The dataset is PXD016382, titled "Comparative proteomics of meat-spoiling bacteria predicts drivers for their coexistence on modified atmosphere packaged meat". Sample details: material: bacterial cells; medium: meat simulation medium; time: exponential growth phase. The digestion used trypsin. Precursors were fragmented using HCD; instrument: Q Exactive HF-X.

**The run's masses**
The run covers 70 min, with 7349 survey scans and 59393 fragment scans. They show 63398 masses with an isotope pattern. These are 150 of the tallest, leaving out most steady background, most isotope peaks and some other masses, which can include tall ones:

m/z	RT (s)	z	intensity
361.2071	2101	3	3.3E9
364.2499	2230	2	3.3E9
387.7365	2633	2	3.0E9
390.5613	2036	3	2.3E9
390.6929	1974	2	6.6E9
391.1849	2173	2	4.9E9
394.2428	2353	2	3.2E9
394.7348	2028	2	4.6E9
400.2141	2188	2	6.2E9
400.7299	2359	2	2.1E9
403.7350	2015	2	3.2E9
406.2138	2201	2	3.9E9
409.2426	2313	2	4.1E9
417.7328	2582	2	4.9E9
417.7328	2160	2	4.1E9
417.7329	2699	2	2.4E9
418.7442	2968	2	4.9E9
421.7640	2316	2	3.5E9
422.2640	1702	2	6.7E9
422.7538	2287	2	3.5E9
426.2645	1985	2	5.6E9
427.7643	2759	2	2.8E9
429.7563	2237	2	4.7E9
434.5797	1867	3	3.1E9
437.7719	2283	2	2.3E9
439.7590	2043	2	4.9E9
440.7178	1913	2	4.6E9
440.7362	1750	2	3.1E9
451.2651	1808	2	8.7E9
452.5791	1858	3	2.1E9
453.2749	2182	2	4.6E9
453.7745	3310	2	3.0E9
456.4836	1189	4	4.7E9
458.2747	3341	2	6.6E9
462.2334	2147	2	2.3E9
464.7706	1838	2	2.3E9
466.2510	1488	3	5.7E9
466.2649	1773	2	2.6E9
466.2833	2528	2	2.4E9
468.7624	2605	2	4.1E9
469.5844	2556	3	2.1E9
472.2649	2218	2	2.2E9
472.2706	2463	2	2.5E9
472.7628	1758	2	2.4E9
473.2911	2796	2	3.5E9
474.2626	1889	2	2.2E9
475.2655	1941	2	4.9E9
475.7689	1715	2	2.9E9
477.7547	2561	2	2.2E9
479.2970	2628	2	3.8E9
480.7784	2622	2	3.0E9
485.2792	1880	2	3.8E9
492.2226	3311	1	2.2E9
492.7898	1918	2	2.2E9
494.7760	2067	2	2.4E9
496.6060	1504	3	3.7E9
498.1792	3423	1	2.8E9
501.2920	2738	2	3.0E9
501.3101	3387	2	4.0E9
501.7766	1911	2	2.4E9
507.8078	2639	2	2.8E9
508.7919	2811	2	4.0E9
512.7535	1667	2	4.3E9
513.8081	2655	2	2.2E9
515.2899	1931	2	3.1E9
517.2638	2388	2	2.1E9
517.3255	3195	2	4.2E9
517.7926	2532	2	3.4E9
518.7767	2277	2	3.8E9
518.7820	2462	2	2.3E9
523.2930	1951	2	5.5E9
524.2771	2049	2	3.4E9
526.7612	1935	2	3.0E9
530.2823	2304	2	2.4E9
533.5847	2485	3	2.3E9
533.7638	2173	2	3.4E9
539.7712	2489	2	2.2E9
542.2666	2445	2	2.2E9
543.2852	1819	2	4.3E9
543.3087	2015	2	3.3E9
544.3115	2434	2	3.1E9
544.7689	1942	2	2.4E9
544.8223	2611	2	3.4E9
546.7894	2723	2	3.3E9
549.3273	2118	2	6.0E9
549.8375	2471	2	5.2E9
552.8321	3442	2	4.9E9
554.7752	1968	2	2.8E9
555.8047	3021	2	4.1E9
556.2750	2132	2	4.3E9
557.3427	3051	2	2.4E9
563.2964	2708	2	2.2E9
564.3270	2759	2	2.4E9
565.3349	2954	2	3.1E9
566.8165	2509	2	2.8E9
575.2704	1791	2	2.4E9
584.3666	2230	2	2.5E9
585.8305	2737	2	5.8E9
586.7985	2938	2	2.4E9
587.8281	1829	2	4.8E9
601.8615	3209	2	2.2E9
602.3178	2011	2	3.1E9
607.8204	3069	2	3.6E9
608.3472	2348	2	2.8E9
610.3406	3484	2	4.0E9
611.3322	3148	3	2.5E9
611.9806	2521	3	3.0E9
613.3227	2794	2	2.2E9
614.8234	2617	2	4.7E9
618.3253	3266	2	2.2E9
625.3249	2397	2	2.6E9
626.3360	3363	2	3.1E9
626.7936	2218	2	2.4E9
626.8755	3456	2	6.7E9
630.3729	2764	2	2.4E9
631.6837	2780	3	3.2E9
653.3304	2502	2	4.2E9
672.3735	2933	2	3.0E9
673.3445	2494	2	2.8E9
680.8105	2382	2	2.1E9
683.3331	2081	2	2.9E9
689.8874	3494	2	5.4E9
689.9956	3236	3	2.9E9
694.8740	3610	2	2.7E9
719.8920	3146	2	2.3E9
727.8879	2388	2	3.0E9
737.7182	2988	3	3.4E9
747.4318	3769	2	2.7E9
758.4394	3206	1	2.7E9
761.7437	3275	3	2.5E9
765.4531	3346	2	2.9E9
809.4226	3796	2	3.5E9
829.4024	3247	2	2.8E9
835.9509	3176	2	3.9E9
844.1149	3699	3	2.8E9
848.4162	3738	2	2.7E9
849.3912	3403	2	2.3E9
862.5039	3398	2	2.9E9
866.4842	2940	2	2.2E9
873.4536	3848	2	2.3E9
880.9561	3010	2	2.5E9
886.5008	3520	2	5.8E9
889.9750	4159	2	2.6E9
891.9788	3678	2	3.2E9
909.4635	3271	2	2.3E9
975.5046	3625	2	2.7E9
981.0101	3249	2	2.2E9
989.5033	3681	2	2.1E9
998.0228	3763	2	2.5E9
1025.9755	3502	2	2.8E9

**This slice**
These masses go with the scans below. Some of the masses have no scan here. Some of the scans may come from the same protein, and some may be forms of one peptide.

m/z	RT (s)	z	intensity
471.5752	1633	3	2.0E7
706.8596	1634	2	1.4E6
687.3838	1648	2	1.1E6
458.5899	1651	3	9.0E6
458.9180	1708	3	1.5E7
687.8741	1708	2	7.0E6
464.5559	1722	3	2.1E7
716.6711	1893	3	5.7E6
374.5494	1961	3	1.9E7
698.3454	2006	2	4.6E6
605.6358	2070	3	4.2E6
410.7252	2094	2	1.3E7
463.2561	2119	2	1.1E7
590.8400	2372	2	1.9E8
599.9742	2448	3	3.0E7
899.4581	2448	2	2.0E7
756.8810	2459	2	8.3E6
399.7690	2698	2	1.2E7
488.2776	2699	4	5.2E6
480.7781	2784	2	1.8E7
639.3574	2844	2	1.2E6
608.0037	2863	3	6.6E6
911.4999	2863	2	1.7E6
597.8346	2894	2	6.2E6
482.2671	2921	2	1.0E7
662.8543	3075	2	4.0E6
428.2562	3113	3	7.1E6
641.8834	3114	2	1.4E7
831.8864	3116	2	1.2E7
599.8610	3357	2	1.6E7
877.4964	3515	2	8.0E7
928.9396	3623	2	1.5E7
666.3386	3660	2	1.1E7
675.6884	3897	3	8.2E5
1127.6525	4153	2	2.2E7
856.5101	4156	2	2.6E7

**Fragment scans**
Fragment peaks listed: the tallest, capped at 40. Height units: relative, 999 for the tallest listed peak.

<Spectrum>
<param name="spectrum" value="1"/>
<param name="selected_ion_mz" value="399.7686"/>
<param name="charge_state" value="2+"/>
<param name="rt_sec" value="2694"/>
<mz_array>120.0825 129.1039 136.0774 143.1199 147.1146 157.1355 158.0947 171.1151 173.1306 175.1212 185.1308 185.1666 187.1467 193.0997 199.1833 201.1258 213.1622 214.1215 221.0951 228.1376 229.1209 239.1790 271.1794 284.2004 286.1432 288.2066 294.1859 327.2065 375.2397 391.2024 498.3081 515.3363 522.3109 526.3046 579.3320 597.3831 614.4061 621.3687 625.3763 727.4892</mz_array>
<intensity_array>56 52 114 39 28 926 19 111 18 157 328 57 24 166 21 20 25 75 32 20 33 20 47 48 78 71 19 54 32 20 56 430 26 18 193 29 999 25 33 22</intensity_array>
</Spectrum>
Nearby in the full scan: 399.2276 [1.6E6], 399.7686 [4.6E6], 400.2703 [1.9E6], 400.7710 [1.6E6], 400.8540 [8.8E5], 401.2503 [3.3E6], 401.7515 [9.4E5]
Peptide call: AIVNIIR
Certainty: 80%
From: Cell division protein (KIJ12_08510, A0A9Q3XTQ4), if the peptide is right
Fragment assignments:
y1: 175.1212
y2: 288.2066
y4: 515.3363
y5: 614.4061
y6: 727.4892
b2: 185.1308
b3: 284.2004
y1-NH3: 158.0947
y2-NH3: 271.1794
y4-NH3: 498.3081
y5-NH3: 597.3831
a2: 157.1355
int. IV-CO: 185.1666
int. IV: 213.1622
int. VN: 214.1215
int. NI: 228.1376
int. IVN: 327.2065

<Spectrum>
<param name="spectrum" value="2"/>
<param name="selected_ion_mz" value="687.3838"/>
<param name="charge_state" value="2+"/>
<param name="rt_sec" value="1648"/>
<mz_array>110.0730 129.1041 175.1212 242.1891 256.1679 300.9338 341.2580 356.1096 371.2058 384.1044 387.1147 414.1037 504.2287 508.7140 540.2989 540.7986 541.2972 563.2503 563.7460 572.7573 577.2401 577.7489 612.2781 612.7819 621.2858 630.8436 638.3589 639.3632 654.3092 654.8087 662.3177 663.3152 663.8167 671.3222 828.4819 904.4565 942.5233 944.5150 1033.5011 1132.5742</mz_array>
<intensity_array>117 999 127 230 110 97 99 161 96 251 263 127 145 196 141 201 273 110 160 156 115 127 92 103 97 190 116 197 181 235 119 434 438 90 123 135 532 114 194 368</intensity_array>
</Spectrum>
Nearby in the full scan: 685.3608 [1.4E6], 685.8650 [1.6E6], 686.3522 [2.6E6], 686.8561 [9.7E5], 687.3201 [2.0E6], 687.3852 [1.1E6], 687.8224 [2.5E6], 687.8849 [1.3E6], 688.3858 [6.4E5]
Peptide call: IKVETNGASGVGNK
Certainty: 60%
From: PTS system, fructose-specific IIA component / PTS system, fructose-specific IIB component / PTS system, fructose-specific IIC component (C122C_0427, A0ABM9V2H8), if the peptide is right
Fragment assignments:
y10: 904.4565
y11: 1033.5011
y12: 1132.5742
b2: 242.1891
b3: 341.2580
y1-H2O: 129.1041

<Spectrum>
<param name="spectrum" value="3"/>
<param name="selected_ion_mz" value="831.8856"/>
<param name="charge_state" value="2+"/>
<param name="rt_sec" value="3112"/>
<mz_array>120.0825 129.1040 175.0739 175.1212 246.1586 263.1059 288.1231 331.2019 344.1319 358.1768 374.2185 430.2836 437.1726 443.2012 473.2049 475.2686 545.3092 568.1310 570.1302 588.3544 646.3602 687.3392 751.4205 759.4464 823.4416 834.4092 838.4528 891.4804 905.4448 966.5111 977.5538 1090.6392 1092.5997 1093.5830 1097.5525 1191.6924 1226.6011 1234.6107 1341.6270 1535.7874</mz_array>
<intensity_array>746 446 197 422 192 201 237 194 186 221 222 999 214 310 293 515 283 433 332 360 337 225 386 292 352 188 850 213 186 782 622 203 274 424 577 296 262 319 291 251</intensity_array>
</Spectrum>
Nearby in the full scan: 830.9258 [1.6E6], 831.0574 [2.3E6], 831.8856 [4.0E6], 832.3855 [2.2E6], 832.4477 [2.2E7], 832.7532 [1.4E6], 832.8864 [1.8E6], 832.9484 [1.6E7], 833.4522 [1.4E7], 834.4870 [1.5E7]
Peptide call: SSFDEMQSYLTQAR
Certainty: 99%
From: 6-phospho-N-acetylmuramidase N-terminal domain-containing protein (C122C_1298, A0ABM9V0C2)
Fragment assignments:
y1: 175.1212
y2: 246.1586
y3: 374.2185
y4: 475.2686
y5: 588.3544
y6: 751.4205
y7: 838.4528
y8: 966.5111
y9: 1097.5525
y10: 1226.6011
y11: 1341.6270
b2: 175.0739
b4: 437.1726
int. FD: 263.1059
F immonium: 120.0825

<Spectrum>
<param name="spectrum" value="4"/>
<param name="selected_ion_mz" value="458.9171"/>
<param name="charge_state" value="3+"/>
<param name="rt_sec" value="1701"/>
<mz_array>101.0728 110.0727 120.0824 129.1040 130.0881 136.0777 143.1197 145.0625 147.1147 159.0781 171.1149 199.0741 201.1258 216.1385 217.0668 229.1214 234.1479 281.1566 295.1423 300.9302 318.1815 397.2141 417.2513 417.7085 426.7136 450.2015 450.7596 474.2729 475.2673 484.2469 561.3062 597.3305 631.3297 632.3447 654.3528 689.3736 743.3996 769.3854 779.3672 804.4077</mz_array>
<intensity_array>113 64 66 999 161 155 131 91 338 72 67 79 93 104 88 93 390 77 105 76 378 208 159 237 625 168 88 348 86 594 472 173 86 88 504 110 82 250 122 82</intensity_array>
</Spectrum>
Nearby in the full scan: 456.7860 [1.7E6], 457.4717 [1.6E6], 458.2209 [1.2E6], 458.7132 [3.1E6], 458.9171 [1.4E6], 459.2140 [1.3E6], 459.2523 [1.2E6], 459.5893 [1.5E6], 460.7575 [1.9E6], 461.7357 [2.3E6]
Peptide call: IKVETN(+0.98)GASGVGNK
Certainty: 95%
From: PTS system, fructose-specific IIA component / PTS system, fructose-specific IIB component / PTS system, fructose-specific IIC component (C122C_0427, A0ABM9V2H8)
Fragment assignments:
y1: 147.1147
y3: 318.1815
y4: 417.2513
y5: 474.2729
y6: 561.3062
y6++: 281.1566
y7: 632.3447
y13++: 631.3297
b7: 743.3996
y1-H2O: 129.1040
y1-NH3: 130.0881

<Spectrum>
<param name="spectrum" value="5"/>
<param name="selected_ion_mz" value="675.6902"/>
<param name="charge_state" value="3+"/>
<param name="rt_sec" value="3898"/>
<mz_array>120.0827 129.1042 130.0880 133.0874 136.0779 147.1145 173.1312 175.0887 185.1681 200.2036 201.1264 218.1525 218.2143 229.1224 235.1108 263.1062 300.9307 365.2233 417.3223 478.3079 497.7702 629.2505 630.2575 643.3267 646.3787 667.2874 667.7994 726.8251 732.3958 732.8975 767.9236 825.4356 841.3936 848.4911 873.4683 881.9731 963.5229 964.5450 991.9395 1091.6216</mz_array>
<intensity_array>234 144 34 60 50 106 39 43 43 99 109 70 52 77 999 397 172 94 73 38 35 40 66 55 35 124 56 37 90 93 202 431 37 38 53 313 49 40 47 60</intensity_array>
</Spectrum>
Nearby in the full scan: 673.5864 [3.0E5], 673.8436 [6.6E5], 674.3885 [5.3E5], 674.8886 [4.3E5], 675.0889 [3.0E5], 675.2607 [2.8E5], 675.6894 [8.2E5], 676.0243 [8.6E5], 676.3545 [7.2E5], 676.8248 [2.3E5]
Peptide call: DFLDAGDSIKDIQEIFAK
Certainty: 90%
From: MerR family transcriptional regulator (C122C_0339, A0A9Q3SX68)
Fragment assignments:
y1: 147.1145
y2: 218.1525
y3: 365.2233
y4: 478.3079
y7: 848.4911
y8: 963.5229
y9: 1091.6216
y11++: 646.3787
y13++: 732.3958
y14++: 767.9236
y15++: 825.4356
y16++: 881.9731
b2: 263.1062
y1-H2O: 129.1042
y1-NH3: 130.0880
y2-NH3: 201.1264
y16-NH3++: 873.4683
a2: 235.1108
int. LD: 229.1224
F immonium: 120.0827
y13++ isotope: 732.8975

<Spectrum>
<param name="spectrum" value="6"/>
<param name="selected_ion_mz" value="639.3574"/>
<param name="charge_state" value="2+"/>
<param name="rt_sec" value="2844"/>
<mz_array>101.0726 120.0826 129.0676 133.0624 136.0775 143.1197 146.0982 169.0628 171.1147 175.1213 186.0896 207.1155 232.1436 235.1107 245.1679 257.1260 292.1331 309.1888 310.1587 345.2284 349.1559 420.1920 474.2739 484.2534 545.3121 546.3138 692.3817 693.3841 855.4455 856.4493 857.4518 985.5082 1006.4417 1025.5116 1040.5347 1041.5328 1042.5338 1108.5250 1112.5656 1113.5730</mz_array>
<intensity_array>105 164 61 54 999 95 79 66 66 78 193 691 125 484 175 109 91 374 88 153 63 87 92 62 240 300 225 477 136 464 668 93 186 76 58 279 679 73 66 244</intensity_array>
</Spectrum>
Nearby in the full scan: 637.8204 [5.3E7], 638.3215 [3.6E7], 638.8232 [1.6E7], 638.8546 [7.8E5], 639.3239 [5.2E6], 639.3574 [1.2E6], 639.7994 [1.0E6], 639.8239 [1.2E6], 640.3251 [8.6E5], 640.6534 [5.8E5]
Peptide call: SLQKEFAQ(+0.98)IGR
Certainty: 85%
From: MerR family transcriptional regulator (C122C_0339, A0A9Q3SX68)
Fragment assignments:
y1: 175.1213
y2: 232.1436
y3: 345.2284
y4: 474.2739
y5: 545.3121
y6: 692.3817
Q immonium: 101.0726
F immonium: 120.0826

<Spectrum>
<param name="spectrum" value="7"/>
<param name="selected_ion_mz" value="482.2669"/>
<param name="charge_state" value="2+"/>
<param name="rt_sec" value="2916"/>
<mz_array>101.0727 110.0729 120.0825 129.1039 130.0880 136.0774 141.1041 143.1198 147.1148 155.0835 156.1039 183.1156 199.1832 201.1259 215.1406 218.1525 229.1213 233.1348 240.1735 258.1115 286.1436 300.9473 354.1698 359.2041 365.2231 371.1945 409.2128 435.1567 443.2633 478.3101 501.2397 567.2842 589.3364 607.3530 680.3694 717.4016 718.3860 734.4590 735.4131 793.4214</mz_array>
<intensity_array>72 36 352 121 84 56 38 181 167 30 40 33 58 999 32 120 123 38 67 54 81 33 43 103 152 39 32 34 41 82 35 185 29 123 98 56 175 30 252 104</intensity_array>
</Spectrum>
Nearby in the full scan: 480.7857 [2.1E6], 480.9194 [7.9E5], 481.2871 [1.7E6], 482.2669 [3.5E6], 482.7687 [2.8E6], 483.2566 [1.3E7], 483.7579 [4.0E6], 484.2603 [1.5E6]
Relative to scan 5, the neutral mass is about 1061.53 Da lighter. Recurring here: that scan's y1, y2, y3 and y4.
Peptide call: DIQEIFAK
Certainty: 99%
From: MerR family transcriptional regulator (C122C_0339, A0A9Q3SX68)
Fragment assignments:
y1: 147.1148
y2: 218.1525
y3: 365.2231
y4: 478.3101
y5: 607.3530
y6: 735.4131
b2: 229.1213
y1-H2O: 129.1039
y1-NH3: 130.0880
y5-H2O: 589.3364
y6-H2O: 717.4016
y6-NH3: 718.3860
y6-H2O++: 359.2041
a2: 201.1259
int. QE: 258.1115
int. IQE: 371.1945
Q immonium: 101.0727
F immonium: 120.0825
Looks chimeric with: GDLLGTFDK (2+), giving b3 286.1436, y3 409.2128, y5 567.2842, y6 680.3694

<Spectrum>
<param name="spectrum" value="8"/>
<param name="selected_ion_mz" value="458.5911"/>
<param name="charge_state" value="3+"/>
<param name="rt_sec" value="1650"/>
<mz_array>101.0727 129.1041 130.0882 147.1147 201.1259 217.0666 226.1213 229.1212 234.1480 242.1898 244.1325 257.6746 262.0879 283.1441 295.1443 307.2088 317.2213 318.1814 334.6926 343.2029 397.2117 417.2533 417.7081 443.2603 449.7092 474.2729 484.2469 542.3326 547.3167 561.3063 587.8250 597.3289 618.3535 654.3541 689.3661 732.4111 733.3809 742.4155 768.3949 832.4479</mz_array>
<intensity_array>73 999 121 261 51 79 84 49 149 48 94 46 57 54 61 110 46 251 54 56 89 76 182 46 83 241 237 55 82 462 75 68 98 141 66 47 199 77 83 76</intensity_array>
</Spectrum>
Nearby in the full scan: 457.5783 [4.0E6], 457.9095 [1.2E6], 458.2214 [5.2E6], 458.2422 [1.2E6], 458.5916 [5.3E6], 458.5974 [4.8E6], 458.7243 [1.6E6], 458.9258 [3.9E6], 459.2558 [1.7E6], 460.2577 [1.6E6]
Relative to scan 4, the neutral mass is about 0.98 Da lighter. Recurring here: scan 4's y1, y3, y4, y5 and y6. Moved by the same mass: that scan's b7 to 742.4155.
Peptide call: IKVETNGASGVGNK
Certainty: 99%
From: PTS system, fructose-specific IIA component / PTS system, fructose-specific IIB component / PTS system, fructose-specific IIC component (C122C_0427, A0ABM9V2H8)
Fragment assignments:
y1: 147.1147
y3: 318.1814
y4: 417.2533
y5: 474.2729
y6: 561.3063
y8: 689.3661
b2: 242.1898
b6++: 343.2029
b7: 742.4155
y1-H2O: 129.1041
y1-NH3: 130.0882
y2-NH3: 244.1325
b6-NH3++: 334.6926
Looks chimeric with: AKDKVVDATEAVK (3+), giving y3 317.2213, b5 542.3326, y5 547.3167, y6 618.3535, y7 733.3809, y8 832.4479

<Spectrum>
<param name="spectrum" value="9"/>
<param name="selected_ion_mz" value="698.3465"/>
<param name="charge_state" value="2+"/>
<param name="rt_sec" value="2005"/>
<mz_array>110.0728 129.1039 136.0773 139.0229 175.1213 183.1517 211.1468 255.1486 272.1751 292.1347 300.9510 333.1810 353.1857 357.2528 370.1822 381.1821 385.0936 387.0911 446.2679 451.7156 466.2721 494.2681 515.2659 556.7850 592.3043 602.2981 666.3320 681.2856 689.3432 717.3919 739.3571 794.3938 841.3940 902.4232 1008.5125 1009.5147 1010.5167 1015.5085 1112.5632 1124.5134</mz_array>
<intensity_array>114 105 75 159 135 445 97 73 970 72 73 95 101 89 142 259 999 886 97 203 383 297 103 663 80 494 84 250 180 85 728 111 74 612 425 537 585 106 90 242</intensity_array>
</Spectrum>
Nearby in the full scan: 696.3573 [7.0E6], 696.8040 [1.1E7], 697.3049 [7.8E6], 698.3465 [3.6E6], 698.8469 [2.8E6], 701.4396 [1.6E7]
Peptide call: (-17.03)-QTAPIYHSNEPR
Certainty: 99%
From: PTS system, fructose-specific IIA component / PTS system, fructose-specific IIB component / PTS system, fructose-specific IIC component (C122C_0427, A0ABM9V2H8)
Fragment assignments:
y1: 175.1213
y2: 272.1751
y4: 515.2659
y5: 602.2981
y6: 739.3571
y6++: 370.1822
y7: 902.4232
y7++: 451.7156
y8: 1015.5085
y9: 1112.5632
y9++: 556.7850
y10++: 592.3043
b4: 381.1821
b5: 494.2681
b7: 794.3938
b10: 1124.5134
y2-NH3: 255.1486
a4: 353.1857
a5: 466.2721
p-H2O++: 689.3432
int. PI-CO: 183.1517
int. PI: 211.1468
H immonium: 110.0728
Y immonium: 136.0773

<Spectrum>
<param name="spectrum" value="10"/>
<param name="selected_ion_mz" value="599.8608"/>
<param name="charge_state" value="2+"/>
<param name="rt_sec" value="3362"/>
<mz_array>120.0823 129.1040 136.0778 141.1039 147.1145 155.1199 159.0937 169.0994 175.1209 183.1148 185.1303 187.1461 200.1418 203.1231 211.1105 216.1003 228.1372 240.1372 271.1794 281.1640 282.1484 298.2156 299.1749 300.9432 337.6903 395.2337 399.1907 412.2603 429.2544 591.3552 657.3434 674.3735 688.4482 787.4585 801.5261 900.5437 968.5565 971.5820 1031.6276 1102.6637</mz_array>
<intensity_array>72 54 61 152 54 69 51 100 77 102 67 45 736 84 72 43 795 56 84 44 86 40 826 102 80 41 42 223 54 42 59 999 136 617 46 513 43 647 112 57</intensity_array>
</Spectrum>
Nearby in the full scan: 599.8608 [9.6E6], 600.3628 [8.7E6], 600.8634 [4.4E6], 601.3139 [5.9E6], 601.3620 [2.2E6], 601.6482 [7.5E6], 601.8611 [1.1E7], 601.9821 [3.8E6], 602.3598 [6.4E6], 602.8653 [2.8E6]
Peptide call: NLAILPMGTIR
Certainty: 99%
From: MerR family transcriptional regulator (C122C_0339, A0A9Q3SX68)
Fragment assignments:
y1: 175.1209
y6: 674.3735
y6++: 337.6903
y7: 787.4585
y8: 900.5437
y9: 971.5820
b2: 228.1372
b3: 299.1749
b4: 412.2603
y4-NH3: 429.2544
y6-NH3: 657.3434
b2-NH3: 211.1105
b3-H2O: 281.1640
b3-NH3: 282.1484
b4-NH3: 395.2337
a2: 200.1418
a3: 271.1794
int. LA: 185.1303
int. LAI: 298.2156

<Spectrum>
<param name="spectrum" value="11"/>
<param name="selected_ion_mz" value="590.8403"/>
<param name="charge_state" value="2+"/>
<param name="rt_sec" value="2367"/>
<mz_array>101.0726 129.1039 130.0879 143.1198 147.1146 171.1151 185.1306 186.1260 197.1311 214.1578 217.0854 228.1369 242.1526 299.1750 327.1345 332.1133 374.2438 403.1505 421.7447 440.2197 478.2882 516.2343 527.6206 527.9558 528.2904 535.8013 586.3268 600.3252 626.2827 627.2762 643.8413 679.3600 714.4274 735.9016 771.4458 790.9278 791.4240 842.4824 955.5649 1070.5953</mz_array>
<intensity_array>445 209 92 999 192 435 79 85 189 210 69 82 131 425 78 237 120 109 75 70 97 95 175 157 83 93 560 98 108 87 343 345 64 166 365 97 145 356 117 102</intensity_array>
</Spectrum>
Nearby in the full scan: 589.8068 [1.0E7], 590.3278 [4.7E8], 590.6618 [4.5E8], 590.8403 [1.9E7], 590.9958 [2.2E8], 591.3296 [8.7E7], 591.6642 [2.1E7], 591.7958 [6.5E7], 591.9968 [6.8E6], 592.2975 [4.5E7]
Peptide call: no peptide assigned

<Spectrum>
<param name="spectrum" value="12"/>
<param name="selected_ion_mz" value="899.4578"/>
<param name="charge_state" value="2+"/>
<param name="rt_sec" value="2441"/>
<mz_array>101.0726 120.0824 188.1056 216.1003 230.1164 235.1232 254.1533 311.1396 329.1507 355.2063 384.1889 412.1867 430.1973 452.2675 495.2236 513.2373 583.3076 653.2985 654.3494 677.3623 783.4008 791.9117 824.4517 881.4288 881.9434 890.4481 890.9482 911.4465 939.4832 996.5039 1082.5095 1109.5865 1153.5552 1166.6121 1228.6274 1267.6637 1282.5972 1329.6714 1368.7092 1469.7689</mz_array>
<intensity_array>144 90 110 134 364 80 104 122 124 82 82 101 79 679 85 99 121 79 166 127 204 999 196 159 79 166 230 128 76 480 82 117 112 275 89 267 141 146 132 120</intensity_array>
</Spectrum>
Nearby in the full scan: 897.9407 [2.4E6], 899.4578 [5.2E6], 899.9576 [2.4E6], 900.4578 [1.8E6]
Peptide call: EAQTTTGLGDGIAMPHAK
Certainty: 99%
From: PTS system, fructose-specific IIA component / PTS system, fructose-specific IIB component / PTS system, fructose-specific IIC component (C122C_0427, A0ABM9V2H8)
Fragment assignments:
y4: 452.2675
y5: 583.3076
y6: 654.3494
y8: 824.4517
y9: 939.4832
y10: 996.5039
y11: 1109.5865
y12: 1166.6121
y13: 1267.6637
y14: 1368.7092
y15: 1469.7689
b3: 329.1507
b4: 430.1973
b3-H2O: 311.1396
b4-H2O: 412.1867
b5-H2O: 513.2373
p-H2O++: 890.4481
p-NH3++: 890.9482
int. QT: 230.1164
int. PH: 235.1232
Q immonium: 101.0726

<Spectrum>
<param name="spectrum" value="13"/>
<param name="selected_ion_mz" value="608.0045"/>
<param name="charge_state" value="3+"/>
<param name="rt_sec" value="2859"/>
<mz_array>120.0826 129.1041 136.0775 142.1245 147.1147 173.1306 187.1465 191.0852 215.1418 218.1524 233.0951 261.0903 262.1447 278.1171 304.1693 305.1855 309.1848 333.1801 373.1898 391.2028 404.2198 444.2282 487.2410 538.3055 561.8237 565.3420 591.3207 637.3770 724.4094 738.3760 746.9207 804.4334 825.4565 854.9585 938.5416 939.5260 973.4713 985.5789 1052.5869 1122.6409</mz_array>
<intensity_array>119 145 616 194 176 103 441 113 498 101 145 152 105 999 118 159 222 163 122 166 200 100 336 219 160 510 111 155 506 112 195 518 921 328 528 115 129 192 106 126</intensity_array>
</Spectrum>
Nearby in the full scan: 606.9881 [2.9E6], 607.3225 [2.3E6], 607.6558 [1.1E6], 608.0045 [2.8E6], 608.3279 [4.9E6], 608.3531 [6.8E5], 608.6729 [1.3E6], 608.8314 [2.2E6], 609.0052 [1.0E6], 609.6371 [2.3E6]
Peptide call: LTDADIAHAQGVIIAADK
Certainty: 99%
From: PTS system, fructose-specific IIA component / PTS system, fructose-specific IIB component / PTS system, fructose-specific IIC component (C122C_0427, A0ABM9V2H8)
Fragment assignments:
y1: 147.1147
y2: 262.1447
y3: 333.1801
y4: 404.2198
y10: 985.5789
y11: 1122.6409
y11++: 561.8237
y15++: 746.9207
y16++: 804.4334
y17++: 854.9585
b2: 215.1418
y1-H2O: 129.1041
a2: 187.1465

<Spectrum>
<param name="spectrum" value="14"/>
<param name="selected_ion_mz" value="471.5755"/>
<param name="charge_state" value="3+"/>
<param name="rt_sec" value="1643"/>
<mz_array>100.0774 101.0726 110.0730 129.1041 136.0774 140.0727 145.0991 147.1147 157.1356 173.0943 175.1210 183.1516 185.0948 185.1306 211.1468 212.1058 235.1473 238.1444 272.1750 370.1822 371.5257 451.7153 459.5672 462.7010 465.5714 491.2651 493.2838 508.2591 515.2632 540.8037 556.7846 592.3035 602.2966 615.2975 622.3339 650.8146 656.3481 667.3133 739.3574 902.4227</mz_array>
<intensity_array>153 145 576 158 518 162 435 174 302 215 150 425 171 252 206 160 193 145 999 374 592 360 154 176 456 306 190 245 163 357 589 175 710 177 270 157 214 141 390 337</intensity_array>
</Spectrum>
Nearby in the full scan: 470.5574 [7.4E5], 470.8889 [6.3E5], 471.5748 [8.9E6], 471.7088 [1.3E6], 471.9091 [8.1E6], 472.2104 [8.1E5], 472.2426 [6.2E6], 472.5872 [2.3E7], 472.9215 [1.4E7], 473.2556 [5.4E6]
Relative to scan 9, this peptide measures about 17.03 Da heavier. The peaks in common include that scan's y4, y5, y6, y6++, y7, y7++, y9++ and y10++.
Peptide call: QTAPIYHSNEPR
Certainty: 99%
From: PTS system, fructose-specific IIA component / PTS system, fructose-specific IIB component / PTS system, fructose-specific IIC component (C122C_0427, A0ABM9V2H8)
Fragment assignments:
y1: 175.1210
y2: 272.1750
y4: 515.2632
y5: 602.2966
y6: 739.3574
y6++: 370.1822
y7: 902.4227
y7++: 451.7153
y8++: 508.2591
y9++: 556.7846
y9+++: 371.5257
y10++: 592.3035
b2-H2O: 212.1058
b5-H2O: 493.2838
b6-H2O: 656.3481
a1: 101.0726
p-H2O+++: 465.5714
int. TA-CO: 145.0991
int. TA: 173.0943
int. PI-CO: 183.1516
int. PI: 211.1468
H immonium: 110.0730
Y immonium: 136.0774

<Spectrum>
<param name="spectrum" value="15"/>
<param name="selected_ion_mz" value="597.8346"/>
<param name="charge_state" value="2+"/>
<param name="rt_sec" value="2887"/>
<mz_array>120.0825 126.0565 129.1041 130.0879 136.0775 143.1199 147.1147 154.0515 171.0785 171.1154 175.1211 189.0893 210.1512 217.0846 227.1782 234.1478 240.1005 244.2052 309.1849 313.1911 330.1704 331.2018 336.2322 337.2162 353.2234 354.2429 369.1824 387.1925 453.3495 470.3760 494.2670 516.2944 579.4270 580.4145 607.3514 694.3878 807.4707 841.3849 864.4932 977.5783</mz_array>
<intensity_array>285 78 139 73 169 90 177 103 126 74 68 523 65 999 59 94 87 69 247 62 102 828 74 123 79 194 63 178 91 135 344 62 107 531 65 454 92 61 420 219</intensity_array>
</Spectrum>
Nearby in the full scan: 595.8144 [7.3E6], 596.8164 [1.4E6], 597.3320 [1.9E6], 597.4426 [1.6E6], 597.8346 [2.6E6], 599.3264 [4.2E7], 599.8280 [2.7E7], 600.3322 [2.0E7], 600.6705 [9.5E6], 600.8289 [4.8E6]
Peptide call: SELGISIYPSK with an M+1 precursor
Certainty: 99%
From: 6-phospho-N-acetylmuramidase N-terminal domain-containing protein (C122C_1298, A0ABM9V0C2)
Fragment assignments:
y1: 147.1147
y2: 234.1478
y3: 331.2018
y4: 494.2670
y5: 607.3514
y6: 694.3878
y7: 807.4707
y8: 864.4932
y9: 977.5783
b2: 217.0846
b3: 330.1704
b4: 387.1925
y1-H2O: 129.1041
y1-NH3: 130.0879
y3-H2O: 313.1911
b4-H2O: 369.1824
a2: 189.0893
int. LG-CO: 143.1199
int. LG: 171.1154
Y immonium: 136.0775

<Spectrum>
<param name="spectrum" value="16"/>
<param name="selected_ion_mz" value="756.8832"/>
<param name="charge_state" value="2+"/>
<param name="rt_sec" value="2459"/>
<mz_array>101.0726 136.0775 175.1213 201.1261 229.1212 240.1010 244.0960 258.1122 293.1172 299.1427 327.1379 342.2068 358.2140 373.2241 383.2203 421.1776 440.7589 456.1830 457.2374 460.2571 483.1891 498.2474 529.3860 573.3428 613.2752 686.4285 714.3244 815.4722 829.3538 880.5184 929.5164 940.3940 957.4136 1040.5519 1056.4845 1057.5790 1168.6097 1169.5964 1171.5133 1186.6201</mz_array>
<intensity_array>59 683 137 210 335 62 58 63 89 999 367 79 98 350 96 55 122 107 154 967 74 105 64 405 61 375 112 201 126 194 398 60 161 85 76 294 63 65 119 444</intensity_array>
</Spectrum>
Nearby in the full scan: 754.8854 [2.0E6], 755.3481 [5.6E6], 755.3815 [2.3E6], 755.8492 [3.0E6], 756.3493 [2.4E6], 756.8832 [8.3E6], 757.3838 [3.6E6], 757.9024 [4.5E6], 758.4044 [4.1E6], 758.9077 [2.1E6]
Peptide call: YYEQNELISPTR
Certainty: 99%
From: MerR family transcriptional regulator (C122C_0339, A0A9Q3SX68)
Fragment assignments:
y1: 175.1213
y3: 373.2241
y4: 460.2571
y5: 573.3428
y6: 686.4285
y7: 815.4722
y8: 929.5164
y9: 1057.5790
y10: 1186.6201
b2: 327.1379
b3: 456.1830
y9-NH3: 1040.5519
y10-H2O: 1168.6097
y10-NH3: 1169.5964
a2: 299.1427
int. IS: 201.1261
int. EQ-H2O: 240.1010
int. NE: 244.0960
int. EQ: 258.1122
int. YE: 293.1172
int. YEQ: 421.1776
Q immonium: 101.0726
Y immonium: 136.0775

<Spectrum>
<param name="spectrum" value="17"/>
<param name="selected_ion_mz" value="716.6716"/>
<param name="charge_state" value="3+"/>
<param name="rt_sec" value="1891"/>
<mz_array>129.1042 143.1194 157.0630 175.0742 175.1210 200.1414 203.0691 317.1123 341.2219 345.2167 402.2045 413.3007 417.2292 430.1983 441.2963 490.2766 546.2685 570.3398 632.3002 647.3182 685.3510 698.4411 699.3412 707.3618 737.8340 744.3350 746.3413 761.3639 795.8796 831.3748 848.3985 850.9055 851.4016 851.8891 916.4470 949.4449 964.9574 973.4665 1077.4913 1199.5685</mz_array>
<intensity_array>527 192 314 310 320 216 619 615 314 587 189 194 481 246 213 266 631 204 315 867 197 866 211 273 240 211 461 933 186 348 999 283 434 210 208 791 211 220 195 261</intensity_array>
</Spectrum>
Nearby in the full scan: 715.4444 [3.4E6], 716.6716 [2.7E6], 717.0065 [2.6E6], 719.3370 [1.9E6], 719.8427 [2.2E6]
Peptide call: SDNLQVHYNGATSNTENQR
Certainty: 99%
From: Cell division protein (KIJ12_08510, A0A9Q3XTQ4)
Fragment assignments:
y1: 175.1210
y3: 417.2292
y4: 546.2685
y5: 647.3182
y6: 761.3639
y7: 848.3985
y8: 949.4449
y13++: 746.3413
y14++: 795.8796
y16++: 916.4470
y17++: 973.4665
b2: 203.0691
b3: 317.1123
b4: 430.1983
b11: 1199.5685
y6-NH3: 744.3350
y7-NH3: 831.3748
y13-NH3++: 737.8340
y15-H2O++: 850.9055
y15-NH3++: 851.4016
y17-NH3++: 964.9574
a2: 175.0742
a4: 402.2045
int. LQV: 341.2219

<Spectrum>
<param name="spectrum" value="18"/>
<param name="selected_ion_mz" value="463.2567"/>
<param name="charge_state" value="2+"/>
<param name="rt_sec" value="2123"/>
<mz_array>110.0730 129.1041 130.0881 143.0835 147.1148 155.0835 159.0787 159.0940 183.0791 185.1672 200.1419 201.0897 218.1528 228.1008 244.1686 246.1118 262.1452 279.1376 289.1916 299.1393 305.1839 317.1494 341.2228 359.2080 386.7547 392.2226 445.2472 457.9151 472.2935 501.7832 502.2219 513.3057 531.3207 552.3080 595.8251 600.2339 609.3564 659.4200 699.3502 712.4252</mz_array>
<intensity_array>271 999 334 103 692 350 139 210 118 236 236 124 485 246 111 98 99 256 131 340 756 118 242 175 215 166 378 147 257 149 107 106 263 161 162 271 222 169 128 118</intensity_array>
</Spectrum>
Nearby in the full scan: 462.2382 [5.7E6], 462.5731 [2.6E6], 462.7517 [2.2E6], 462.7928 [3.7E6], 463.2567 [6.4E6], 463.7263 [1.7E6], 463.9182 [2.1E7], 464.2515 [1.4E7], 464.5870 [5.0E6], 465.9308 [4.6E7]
Peptide call: unidentified

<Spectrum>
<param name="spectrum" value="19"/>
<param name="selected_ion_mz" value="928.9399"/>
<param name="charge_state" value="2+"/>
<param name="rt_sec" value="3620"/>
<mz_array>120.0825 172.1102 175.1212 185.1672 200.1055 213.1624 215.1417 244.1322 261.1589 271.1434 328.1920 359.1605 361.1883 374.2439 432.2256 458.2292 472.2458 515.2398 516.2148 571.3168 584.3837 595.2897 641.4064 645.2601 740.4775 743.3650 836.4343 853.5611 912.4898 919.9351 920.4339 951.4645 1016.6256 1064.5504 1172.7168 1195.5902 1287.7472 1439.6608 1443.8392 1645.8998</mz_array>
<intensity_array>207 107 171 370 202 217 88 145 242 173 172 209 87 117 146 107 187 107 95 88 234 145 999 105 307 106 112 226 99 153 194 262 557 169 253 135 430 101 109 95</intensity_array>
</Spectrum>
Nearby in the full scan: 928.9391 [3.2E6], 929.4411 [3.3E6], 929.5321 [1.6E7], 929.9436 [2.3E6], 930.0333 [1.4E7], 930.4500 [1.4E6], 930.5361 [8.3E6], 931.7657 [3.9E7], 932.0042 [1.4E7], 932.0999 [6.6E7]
Peptide call: QAAFDEMIDQLYAADR
Certainty: 99%
From: PTS system, fructose-specific IIA component / PTS system, fructose-specific IIB component / PTS system, fructose-specific IIC component (C122C_0427, A0ABM9V2H8)
Fragment assignments:
y1: 175.1212
y3: 361.1883
y4: 432.2256
y5: 595.2897
y7: 836.4343
y8: 951.4645
y9: 1064.5504
y10: 1195.5902
y12: 1439.6608
b2: 200.1055
b3: 271.1434
b5-NH3: 516.2148
b6-NH3: 645.2601
a2: 172.1102
p-H2O++: 919.9351
p-NH3++: 920.4339
F immonium: 120.0825

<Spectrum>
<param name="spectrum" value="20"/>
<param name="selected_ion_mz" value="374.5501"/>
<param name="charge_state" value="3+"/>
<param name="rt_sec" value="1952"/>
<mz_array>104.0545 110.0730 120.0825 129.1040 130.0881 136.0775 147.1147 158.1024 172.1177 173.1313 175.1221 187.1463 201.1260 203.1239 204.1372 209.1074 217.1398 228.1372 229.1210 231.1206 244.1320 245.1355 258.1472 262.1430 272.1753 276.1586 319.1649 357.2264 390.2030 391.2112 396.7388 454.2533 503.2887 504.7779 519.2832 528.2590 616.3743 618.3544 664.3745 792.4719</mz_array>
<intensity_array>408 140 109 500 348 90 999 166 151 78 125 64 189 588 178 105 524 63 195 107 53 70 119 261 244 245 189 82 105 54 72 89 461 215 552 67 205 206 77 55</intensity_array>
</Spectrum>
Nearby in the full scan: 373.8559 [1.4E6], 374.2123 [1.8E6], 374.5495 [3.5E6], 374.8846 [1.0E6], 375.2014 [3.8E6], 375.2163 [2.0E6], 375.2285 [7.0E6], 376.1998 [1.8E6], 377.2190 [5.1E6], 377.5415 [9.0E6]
Peptide call: ITDKQEFLK
Certainty: 99%
From: PTS system, fructose-specific IIA component / PTS system, fructose-specific IIB component / PTS system, fructose-specific IIC component (C122C_0427, A0ABM9V2H8)
Fragment assignments:
y1: 147.1147
y3++: 204.1372
y5: 664.3745
y6: 792.4719
y6++: 396.7388
y7++: 454.2533
y8++: 504.7779
y1-H2O: 129.1040
y1-NH3: 130.0881
y4-NH3: 519.2832
a2: 187.1463
F immonium: 120.0825

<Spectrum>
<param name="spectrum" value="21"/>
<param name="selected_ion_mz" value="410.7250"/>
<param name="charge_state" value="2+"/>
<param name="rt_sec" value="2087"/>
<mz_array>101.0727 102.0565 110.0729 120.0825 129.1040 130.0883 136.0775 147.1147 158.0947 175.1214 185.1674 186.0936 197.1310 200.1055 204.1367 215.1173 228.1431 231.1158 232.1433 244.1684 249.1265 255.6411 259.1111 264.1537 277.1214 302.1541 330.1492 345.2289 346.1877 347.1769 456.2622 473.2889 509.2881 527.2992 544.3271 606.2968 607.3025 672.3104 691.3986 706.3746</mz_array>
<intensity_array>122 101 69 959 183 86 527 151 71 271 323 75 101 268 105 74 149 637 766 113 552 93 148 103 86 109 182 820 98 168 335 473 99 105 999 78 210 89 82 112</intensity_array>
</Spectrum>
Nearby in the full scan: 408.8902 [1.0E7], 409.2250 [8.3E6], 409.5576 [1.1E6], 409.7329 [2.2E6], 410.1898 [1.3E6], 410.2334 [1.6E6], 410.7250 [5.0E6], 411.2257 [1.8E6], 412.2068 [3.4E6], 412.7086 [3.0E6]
Relative to scan 6, the neutral mass is about 457.26 Da lighter. Shared peaks include scan 6's y1, y2 and y3.
Peptide call: EFAQIGR
Certainty: 99%
From: MerR family transcriptional regulator (C122C_0339, A0A9Q3SX68)
Fragment assignments:
y1: 175.1214
y2: 232.1433
y3: 345.2289
y4: 473.2889
y5: 544.3271
y6: 691.3986
b2: 277.1214
y1-NH3: 158.0947
y2-NH3: 215.1173
y4-NH3: 456.2622
y5-NH3: 527.2992
y5-NH3++: 264.1537
b2-H2O: 259.1111
b3-H2O: 330.1492
a1: 102.0565
a2: 249.1265
int. AQ: 200.1055
int. FAQ: 347.1769
Q immonium: 101.0727
F immonium: 120.0825

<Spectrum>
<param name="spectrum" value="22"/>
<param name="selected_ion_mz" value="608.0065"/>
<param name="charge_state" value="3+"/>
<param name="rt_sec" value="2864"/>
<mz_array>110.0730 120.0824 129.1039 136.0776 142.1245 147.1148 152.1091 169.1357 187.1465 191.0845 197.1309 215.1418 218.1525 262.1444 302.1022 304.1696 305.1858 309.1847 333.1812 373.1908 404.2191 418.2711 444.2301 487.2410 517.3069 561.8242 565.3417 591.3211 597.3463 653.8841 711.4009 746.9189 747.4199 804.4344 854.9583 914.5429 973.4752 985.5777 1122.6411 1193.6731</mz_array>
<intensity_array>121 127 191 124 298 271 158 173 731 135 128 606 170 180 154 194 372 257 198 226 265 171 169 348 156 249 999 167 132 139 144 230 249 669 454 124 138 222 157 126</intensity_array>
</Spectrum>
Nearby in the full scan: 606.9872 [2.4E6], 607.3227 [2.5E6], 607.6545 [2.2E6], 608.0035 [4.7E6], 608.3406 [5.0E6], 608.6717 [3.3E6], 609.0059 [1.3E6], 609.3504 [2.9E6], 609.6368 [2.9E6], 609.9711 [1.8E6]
Same precursor as scan 13 and at about the same time. The peaks in common include that scan's y3, y4, y10, y11, y11++, y15++, y16++ and y17++.
Peptide call: LTDADIAHAQGVIIAADK
Certainty: 90%
From: PTS system, fructose-specific IIA component / PTS system, fructose-specific IIB component / PTS system, fructose-specific IIC component (C122C_0427, A0ABM9V2H8)
Fragment assignments:
y1: 147.1148
y2: 262.1444
y3: 333.1812
y4: 404.2191
y5: 517.3069
y9: 914.5429
y10: 985.5777
y11: 1122.6411
y11++: 561.8242
y12: 1193.6731
y12++: 597.3463
y13++: 653.8841
y14++: 711.4009
y15++: 746.9189
y16++: 804.4344
y17++: 854.9583
b2: 215.1418
y1-H2O: 129.1039
b2-H2O: 197.1309
a2: 187.1465
int. DAD: 302.1022
H immonium: 110.0730
y15++ isotope: 747.4199

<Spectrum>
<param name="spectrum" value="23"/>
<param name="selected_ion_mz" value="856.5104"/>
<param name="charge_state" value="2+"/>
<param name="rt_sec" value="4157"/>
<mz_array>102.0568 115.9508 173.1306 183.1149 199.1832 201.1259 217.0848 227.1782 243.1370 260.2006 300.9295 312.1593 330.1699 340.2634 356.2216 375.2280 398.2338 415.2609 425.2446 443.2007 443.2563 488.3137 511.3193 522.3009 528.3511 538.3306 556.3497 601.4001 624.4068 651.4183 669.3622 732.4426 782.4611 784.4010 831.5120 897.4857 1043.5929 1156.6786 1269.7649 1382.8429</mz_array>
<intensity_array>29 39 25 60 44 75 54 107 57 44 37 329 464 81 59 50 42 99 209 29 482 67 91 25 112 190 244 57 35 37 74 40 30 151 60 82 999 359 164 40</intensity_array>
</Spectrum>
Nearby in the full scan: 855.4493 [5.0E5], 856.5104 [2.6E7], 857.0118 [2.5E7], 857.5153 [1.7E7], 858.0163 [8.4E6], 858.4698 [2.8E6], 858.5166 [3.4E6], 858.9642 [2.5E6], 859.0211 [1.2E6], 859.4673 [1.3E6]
Peptide call: ISELLLPDVMLLDLK
Certainty: 99%
From: PTS system, fructose-specific IIA component / PTS system, fructose-specific IIB component / PTS system, fructose-specific IIC component (C122C_0427, A0ABM9V2H8)
Fragment assignments:
y2: 260.2006
y3: 375.2280
y4: 488.3137
y5: 601.4001
y6: 732.4426
y7: 831.5120
y9: 1043.5929
y9++: 522.3009
y10: 1156.6786
y11: 1269.7649
y12: 1382.8429
b2: 201.1259
b3: 330.1699
b4: 443.2563
b2-H2O: 183.1149
b3-H2O: 312.1593
b4-H2O: 425.2446
b5-H2O: 538.3306
b6-H2O: 651.4183
a2: 173.1306
a4: 415.2609
int. LL-CO: 199.1832
int. SE: 217.0848
int. LL: 227.1782
int. EL: 243.1370
int. LLL: 340.2634
int. ELL: 356.2216
int. PDVM: 443.2007
E immonium: 102.0568

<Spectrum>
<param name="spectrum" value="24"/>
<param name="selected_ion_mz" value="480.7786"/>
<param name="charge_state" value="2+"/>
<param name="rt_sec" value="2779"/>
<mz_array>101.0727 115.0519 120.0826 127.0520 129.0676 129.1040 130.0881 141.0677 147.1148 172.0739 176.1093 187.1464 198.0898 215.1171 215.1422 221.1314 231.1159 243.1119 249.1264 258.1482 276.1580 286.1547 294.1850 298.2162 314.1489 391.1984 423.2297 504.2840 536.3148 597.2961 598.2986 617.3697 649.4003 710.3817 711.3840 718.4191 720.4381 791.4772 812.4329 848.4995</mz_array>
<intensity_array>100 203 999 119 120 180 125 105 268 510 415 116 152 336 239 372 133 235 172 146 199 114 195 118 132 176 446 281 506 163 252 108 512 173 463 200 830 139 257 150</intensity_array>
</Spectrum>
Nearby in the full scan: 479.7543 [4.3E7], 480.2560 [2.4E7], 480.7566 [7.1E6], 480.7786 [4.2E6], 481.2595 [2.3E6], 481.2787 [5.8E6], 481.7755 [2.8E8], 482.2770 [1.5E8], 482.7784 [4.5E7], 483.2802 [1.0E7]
Peptide call: ELTLLTDR
Certainty: 90%
From: MerR family transcriptional regulator (C122C_0339, A0A9Q3SX68)
Fragment assignments:
y3: 391.1984
y4: 504.2840
y5: 617.3697
y6: 718.4191
a2: 215.1422

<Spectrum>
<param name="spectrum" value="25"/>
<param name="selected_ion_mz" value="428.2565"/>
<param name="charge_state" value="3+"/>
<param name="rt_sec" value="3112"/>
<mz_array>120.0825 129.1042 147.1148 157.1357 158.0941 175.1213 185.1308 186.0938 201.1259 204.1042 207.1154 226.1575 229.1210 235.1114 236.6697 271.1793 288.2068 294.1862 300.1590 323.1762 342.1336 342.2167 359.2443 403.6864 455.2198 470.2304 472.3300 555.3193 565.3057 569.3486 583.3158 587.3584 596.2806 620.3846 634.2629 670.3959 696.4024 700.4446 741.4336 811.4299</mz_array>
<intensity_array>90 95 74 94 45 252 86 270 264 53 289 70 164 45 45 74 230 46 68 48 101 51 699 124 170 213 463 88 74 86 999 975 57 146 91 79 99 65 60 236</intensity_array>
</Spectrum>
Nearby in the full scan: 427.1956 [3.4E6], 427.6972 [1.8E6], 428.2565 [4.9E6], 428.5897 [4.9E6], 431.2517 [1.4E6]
Peptide call: KPDELIDLALR
Certainty: 99%
From: PTS system, fructose-specific IIA component / PTS system, fructose-specific IIB component / PTS system, fructose-specific IIC component (C122C_0427, A0ABM9V2H8)
Fragment assignments:
y1: 175.1213
y2: 288.2068
y3: 359.2443
y4: 472.3300
y4++: 236.6697
y5: 587.3584
y5++: 294.1862
y6: 700.4446
b2: 226.1575
b4: 470.2304
b5: 583.3158
b6: 696.4024
b7: 811.4299
y1-NH3: 158.0941
y2-NH3: 271.1793
y3-NH3: 342.2167
y5-H2O: 569.3486
b3-H2O: 323.1762
b5-H2O: 565.3057
a5: 555.3193
int. LA-CO: 157.1357
int. LA: 185.1308
int. ID-CO: 201.1259
int. ID: 229.1210
int. DLA: 300.1590
int. PDE: 342.1336
int. PDEL: 455.2198

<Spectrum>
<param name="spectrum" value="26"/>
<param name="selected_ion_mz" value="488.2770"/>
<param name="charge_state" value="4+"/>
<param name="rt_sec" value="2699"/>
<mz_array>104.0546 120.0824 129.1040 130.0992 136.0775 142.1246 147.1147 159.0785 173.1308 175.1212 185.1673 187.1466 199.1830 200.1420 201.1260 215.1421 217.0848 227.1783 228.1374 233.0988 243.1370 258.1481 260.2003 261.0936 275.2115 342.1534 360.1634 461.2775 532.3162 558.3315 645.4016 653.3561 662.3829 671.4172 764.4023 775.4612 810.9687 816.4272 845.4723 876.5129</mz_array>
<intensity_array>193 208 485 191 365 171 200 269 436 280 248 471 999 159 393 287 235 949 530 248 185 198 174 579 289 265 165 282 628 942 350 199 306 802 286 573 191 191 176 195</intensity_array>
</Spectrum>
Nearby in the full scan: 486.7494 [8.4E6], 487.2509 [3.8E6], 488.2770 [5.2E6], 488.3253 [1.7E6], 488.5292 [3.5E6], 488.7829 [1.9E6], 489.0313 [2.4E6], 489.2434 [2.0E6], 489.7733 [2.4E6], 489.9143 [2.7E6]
Compared with scan 22, this peptide measures about 128.08 Da heavier. The peaks in common include scan 22's b2 and y1. Shifted by that mass, divided by the ion's charge: scan 22's y5 to 645.4016 (y6 here), y15++ to 810.9687 (y16++ here).
Peptide call: LTDADIAHAQGVIIAADKK
Certainty: 90%
From: PTS system, fructose-specific IIA component / PTS system, fructose-specific IIB component / PTS system, fructose-specific IIC component (C122C_0427, A0ABM9V2H8)
Fragment assignments:
y1: 147.1147
y2: 275.2115
y4: 461.2775
y5: 532.3162
y6: 645.4016
y16++: 810.9687
b2: 215.1421
b13++: 653.3561
y1-H2O: 129.1040
y5-NH3++: 258.1481
a2: 187.1466

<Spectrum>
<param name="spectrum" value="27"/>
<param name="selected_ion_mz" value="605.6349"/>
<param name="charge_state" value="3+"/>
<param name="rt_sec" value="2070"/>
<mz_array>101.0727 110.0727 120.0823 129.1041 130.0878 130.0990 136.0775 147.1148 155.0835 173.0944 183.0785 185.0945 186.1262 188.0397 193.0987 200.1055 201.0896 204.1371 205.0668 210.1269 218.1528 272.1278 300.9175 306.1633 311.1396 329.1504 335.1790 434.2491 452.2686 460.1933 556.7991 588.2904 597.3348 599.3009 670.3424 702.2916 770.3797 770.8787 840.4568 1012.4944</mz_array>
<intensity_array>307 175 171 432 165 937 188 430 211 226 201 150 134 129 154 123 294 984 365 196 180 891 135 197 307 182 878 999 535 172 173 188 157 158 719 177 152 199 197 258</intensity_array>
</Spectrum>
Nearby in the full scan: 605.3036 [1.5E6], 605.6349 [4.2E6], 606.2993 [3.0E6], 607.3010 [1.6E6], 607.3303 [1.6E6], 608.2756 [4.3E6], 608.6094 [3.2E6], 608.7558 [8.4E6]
Peptide call: EAQTTTGLGDGIAM(+15.99)PHAK with an M+1 precursor
Certainty: 90%
From: PTS system, fructose-specific IIA component / PTS system, fructose-specific IIB component / PTS system, fructose-specific IIC component (C122C_0427, A0ABM9V2H8)
Fragment assignments:
y1: 147.1148
y2: 218.1528
y4: 452.2686
y5: 599.3009
y6: 670.3424
y8: 840.4568
y10: 1012.4944
b2: 201.0896
b3: 329.1504
y1-H2O: 129.1041
y1-NH3: 130.0878
b2-H2O: 183.0785
b3-H2O: 311.1396
a2: 173.0944
Q immonium: 101.0727
H immonium: 110.0727

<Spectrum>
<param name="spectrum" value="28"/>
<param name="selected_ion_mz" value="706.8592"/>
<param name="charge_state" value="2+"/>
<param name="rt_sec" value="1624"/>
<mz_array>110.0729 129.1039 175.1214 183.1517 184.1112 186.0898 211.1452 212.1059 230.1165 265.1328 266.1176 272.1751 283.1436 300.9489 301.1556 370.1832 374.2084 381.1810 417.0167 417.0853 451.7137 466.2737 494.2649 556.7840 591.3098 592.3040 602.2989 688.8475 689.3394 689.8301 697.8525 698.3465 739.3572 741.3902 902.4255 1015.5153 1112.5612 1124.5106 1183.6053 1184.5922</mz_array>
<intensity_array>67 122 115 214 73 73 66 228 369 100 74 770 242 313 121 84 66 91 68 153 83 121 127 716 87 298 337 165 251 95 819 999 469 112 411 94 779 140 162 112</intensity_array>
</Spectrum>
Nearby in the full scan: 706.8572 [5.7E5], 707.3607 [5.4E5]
The same neutral mass as scan 14, in a different charge state and at about the same time. Recurring here: scan 14's y2, y5, y6, y6++, y7, y7++, y9++ and y10++.
Peptide call: QTAPIYHSNEPR
Certainty: 99%
From: PTS system, fructose-specific IIA component / PTS system, fructose-specific IIB component / PTS system, fructose-specific IIC component (C122C_0427, A0ABM9V2H8)
Fragment assignments:
y1: 175.1214
y2: 272.1751
y5: 602.2989
y6: 739.3572
y6++: 370.1832
y7: 902.4255
y7++: 451.7137
y8: 1015.5153
y9: 1112.5612
y9++: 556.7840
y10: 1183.6053
y10++: 592.3040
b2: 230.1165
b3: 301.1556
b2-H2O: 212.1059
b3-H2O: 283.1436
b4-NH3: 381.1810
b5-NH3: 494.2649
b10-NH3: 1124.5106
p-H2O++: 697.8525
p-NH3++: 698.3465
int. PI-CO: 183.1517
int. PI: 211.1452
H immonium: 110.0729

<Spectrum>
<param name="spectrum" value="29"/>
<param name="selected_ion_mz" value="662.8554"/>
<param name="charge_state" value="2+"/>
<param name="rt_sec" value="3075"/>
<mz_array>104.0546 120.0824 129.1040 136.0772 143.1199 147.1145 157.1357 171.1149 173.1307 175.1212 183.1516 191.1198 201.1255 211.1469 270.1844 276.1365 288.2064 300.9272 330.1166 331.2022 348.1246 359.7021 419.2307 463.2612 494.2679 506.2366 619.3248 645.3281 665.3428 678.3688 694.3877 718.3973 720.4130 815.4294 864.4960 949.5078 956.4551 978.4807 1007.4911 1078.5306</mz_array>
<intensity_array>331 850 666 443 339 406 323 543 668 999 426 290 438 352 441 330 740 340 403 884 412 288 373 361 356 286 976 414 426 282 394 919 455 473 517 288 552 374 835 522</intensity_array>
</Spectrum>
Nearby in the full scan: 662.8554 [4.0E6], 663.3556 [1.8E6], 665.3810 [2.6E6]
Peptide call: MSELGISIYPSK
Certainty: 99%
From: 6-phospho-N-acetylmuramidase N-terminal domain-containing protein (C122C_1298, A0ABM9V0C2)
Fragment assignments:
y1: 147.1145
y3: 331.2022
y4: 494.2679
y6: 694.3877
y8: 864.4960
b3: 348.1246
y1-H2O: 129.1040
b3-H2O: 330.1166
M immonium: 104.0546
Y immonium: 136.0772

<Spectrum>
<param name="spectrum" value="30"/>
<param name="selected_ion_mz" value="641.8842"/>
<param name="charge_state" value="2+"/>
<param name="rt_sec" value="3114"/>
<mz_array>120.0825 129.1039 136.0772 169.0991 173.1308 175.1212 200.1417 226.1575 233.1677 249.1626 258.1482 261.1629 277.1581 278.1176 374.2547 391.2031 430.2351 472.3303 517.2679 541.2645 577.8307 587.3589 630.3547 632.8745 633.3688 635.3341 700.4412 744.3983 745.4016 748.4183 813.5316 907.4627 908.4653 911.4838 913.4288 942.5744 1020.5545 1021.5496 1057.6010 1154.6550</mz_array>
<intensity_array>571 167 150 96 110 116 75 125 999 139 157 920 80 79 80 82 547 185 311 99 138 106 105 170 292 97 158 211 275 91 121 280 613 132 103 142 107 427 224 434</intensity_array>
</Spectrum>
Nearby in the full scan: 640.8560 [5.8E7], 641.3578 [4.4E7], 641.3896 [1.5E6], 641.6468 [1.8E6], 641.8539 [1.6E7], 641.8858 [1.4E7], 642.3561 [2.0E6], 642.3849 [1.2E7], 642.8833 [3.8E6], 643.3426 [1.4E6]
The same neutral mass as scan 25, in a different charge state and at about the same time. Recurring here: scan 25's b2, y1, y4, y5 and y6.
Peptide call: KPDELIDLALR
Certainty: 90%
From: PTS system, fructose-specific IIA component / PTS system, fructose-specific IIB component / PTS system, fructose-specific IIC component (C122C_0427, A0ABM9V2H8)
Fragment assignments:
y1: 175.1212
y4: 472.3303
y5: 587.3589
y6: 700.4412
y7: 813.5316
y8: 942.5744
y9: 1057.6010
y10: 1154.6550
y10++: 577.8307
b2: 226.1575
p-H2O++: 632.8745
p-NH3++: 633.3688
Looks chimeric with: LFIYNISPADK (2+), giving b2 261.1629, y4 430.2351, y5 517.2679, y6 630.3547, y7 744.3983, y8 907.4627, y9 1020.5545

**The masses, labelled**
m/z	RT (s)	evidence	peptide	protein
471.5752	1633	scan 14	QTAPIYHSNEPR	PTS system, fructose-specific IIA component / PTS system, fructose-specific IIB component / PTS system, fructose-specific IIC component (A0ABM9V2H8)
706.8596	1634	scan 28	QTAPIYHSNEPR	PTS system, fructose-specific IIA component / PTS system, fructose-specific IIB component / PTS system, fructose-specific IIC component (A0ABM9V2H8)
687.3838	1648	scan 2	IKVETNGASGVGNK (uncertain)	PTS system, fructose-specific IIA component / PTS system, fructose-specific IIB component / PTS system, fructose-specific IIC component (A0ABM9V2H8), if the peptide is right
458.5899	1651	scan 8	IKVETNGASGVGNK	PTS system, fructose-specific IIA component / PTS system, fructose-specific IIB component / PTS system, fructose-specific IIC component (A0ABM9V2H8)
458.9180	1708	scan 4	IKVETN(+0.98)GASGVGNK	PTS system, fructose-specific IIA component / PTS system, fructose-specific IIB component / PTS system, fructose-specific IIC component (A0ABM9V2H8)
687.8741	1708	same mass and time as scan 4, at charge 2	IKVETN(+0.98)GASGVGNK	PTS system, fructose-specific IIA component / PTS system, fructose-specific IIB component / PTS system, fructose-specific IIC component (A0ABM9V2H8)
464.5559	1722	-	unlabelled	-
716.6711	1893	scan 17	SDNLQVHYNGATSNTENQR	Cell division protein (A0A9Q3XTQ4)
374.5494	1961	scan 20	ITDKQEFLK	PTS system, fructose-specific IIA component / PTS system, fructose-specific IIB component / PTS system, fructose-specific IIC component (A0ABM9V2H8)
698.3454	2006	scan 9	(-17.03)-QTAPIYHSNEPR	PTS system, fructose-specific IIA component / PTS system, fructose-specific IIB component / PTS system, fructose-specific IIC component (A0ABM9V2H8)
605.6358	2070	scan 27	EAQTTTGLGDGIAM(+15.99)PHAK with an M+1 precursor	PTS system, fructose-specific IIA component / PTS system, fructose-specific IIB component / PTS system, fructose-specific IIC component (A0ABM9V2H8)
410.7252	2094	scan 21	EFAQIGR	MerR family transcriptional regulator (A0A9Q3SX68)
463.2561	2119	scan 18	unlabelled	-
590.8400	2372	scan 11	unlabelled	-
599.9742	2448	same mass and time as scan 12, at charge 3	EAQTTTGLGDGIAMPHAK	PTS system, fructose-specific IIA component / PTS system, fructose-specific IIB component / PTS system, fructose-specific IIC component (A0ABM9V2H8)
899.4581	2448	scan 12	EAQTTTGLGDGIAMPHAK	PTS system, fructose-specific IIA component / PTS system, fructose-specific IIB component / PTS system, fructose-specific IIC component (A0ABM9V2H8)
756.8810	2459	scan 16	YYEQNELISPTR	MerR family transcriptional regulator (A0A9Q3SX68)
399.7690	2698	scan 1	AIVNIIR (uncertain)	Cell division protein (A0A9Q3XTQ4), if the peptide is right
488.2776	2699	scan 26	LTDADIAHAQGVIIAADKK	PTS system, fructose-specific IIA component / PTS system, fructose-specific IIB component / PTS system, fructose-specific IIC component (A0ABM9V2H8)
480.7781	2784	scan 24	ELTLLTDR	MerR family transcriptional regulator (A0A9Q3SX68)
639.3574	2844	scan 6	SLQKEFAQ(+0.98)IGR	MerR family transcriptional regulator (A0A9Q3SX68)
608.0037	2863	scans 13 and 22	LTDADIAHAQGVIIAADK	PTS system, fructose-specific IIA component / PTS system, fructose-specific IIB component / PTS system, fructose-specific IIC component (A0ABM9V2H8)
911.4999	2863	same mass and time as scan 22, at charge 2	LTDADIAHAQGVIIAADK	PTS system, fructose-specific IIA component / PTS system, fructose-specific IIB component / PTS system, fructose-specific IIC component (A0ABM9V2H8)
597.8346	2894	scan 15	SELGISIYPSK with an M+1 precursor	6-phospho-N-acetylmuramidase N-terminal domain-containing protein (A0ABM9V0C2)
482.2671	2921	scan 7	DIQEIFAK	MerR family transcriptional regulator (A0A9Q3SX68)
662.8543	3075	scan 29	MSELGISIYPSK	6-phospho-N-acetylmuramidase N-terminal domain-containing protein (A0ABM9V0C2)
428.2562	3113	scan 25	KPDELIDLALR	PTS system, fructose-specific IIA component / PTS system, fructose-specific IIB component / PTS system, fructose-specific IIC component (A0ABM9V2H8)
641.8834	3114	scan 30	KPDELIDLALR	PTS system, fructose-specific IIA component / PTS system, fructose-specific IIB component / PTS system, fructose-specific IIC component (A0ABM9V2H8)
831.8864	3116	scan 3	SSFDEMQSYLTQAR	6-phospho-N-acetylmuramidase N-terminal domain-containing protein (A0ABM9V0C2)
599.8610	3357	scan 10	NLAILPMGTIR	MerR family transcriptional regulator (A0A9Q3SX68)
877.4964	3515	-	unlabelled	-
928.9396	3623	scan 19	QAAFDEMIDQLYAADR	PTS system, fructose-specific IIA component / PTS system, fructose-specific IIB component / PTS system, fructose-specific IIC component (A0ABM9V2H8)
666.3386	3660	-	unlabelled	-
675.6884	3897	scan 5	DFLDAGDSIKDIQEIFAK	MerR family transcriptional regulator (A0A9Q3SX68)
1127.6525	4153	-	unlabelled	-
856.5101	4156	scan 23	ISELLLPDVMLLDLK	PTS system, fructose-specific IIA component / PTS system, fructose-specific IIB component / PTS system, fructose-specific IIC component (A0ABM9V2H8)

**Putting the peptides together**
- Scans 3, 15 and 29: 3 peptides of 6-phospho-N-acetylmuramidase N-terminal domain-containing protein (C122C_1298, A0ABM9V0C2). These scans cover residues 1-26 of its 115 residues.
- Scans 4, 8, 9, 12, 13, 14, 19, 20, 22, 23, 25, 26, 27, 28 and 30: 9 peptides of PTS system, fructose-specific IIA component / PTS system, fructose-specific IIB component / PTS system, fructose-specific IIC component (C122C_0427, A0ABM9V2H8). These scans cover residues 3-17, 22-46, 52-69, 196-228 and 250-272 of its 639 residues. Scan 2 may belong here too.
- Scans 5, 6, 7, 10, 16, 21 and 24: 7 peptides of MerR family transcriptional regulator (C122C_0339, A0A9Q3SX68). These scans cover residues 9-27, 31-42, 63-80 and 98-108 of its 111 residues.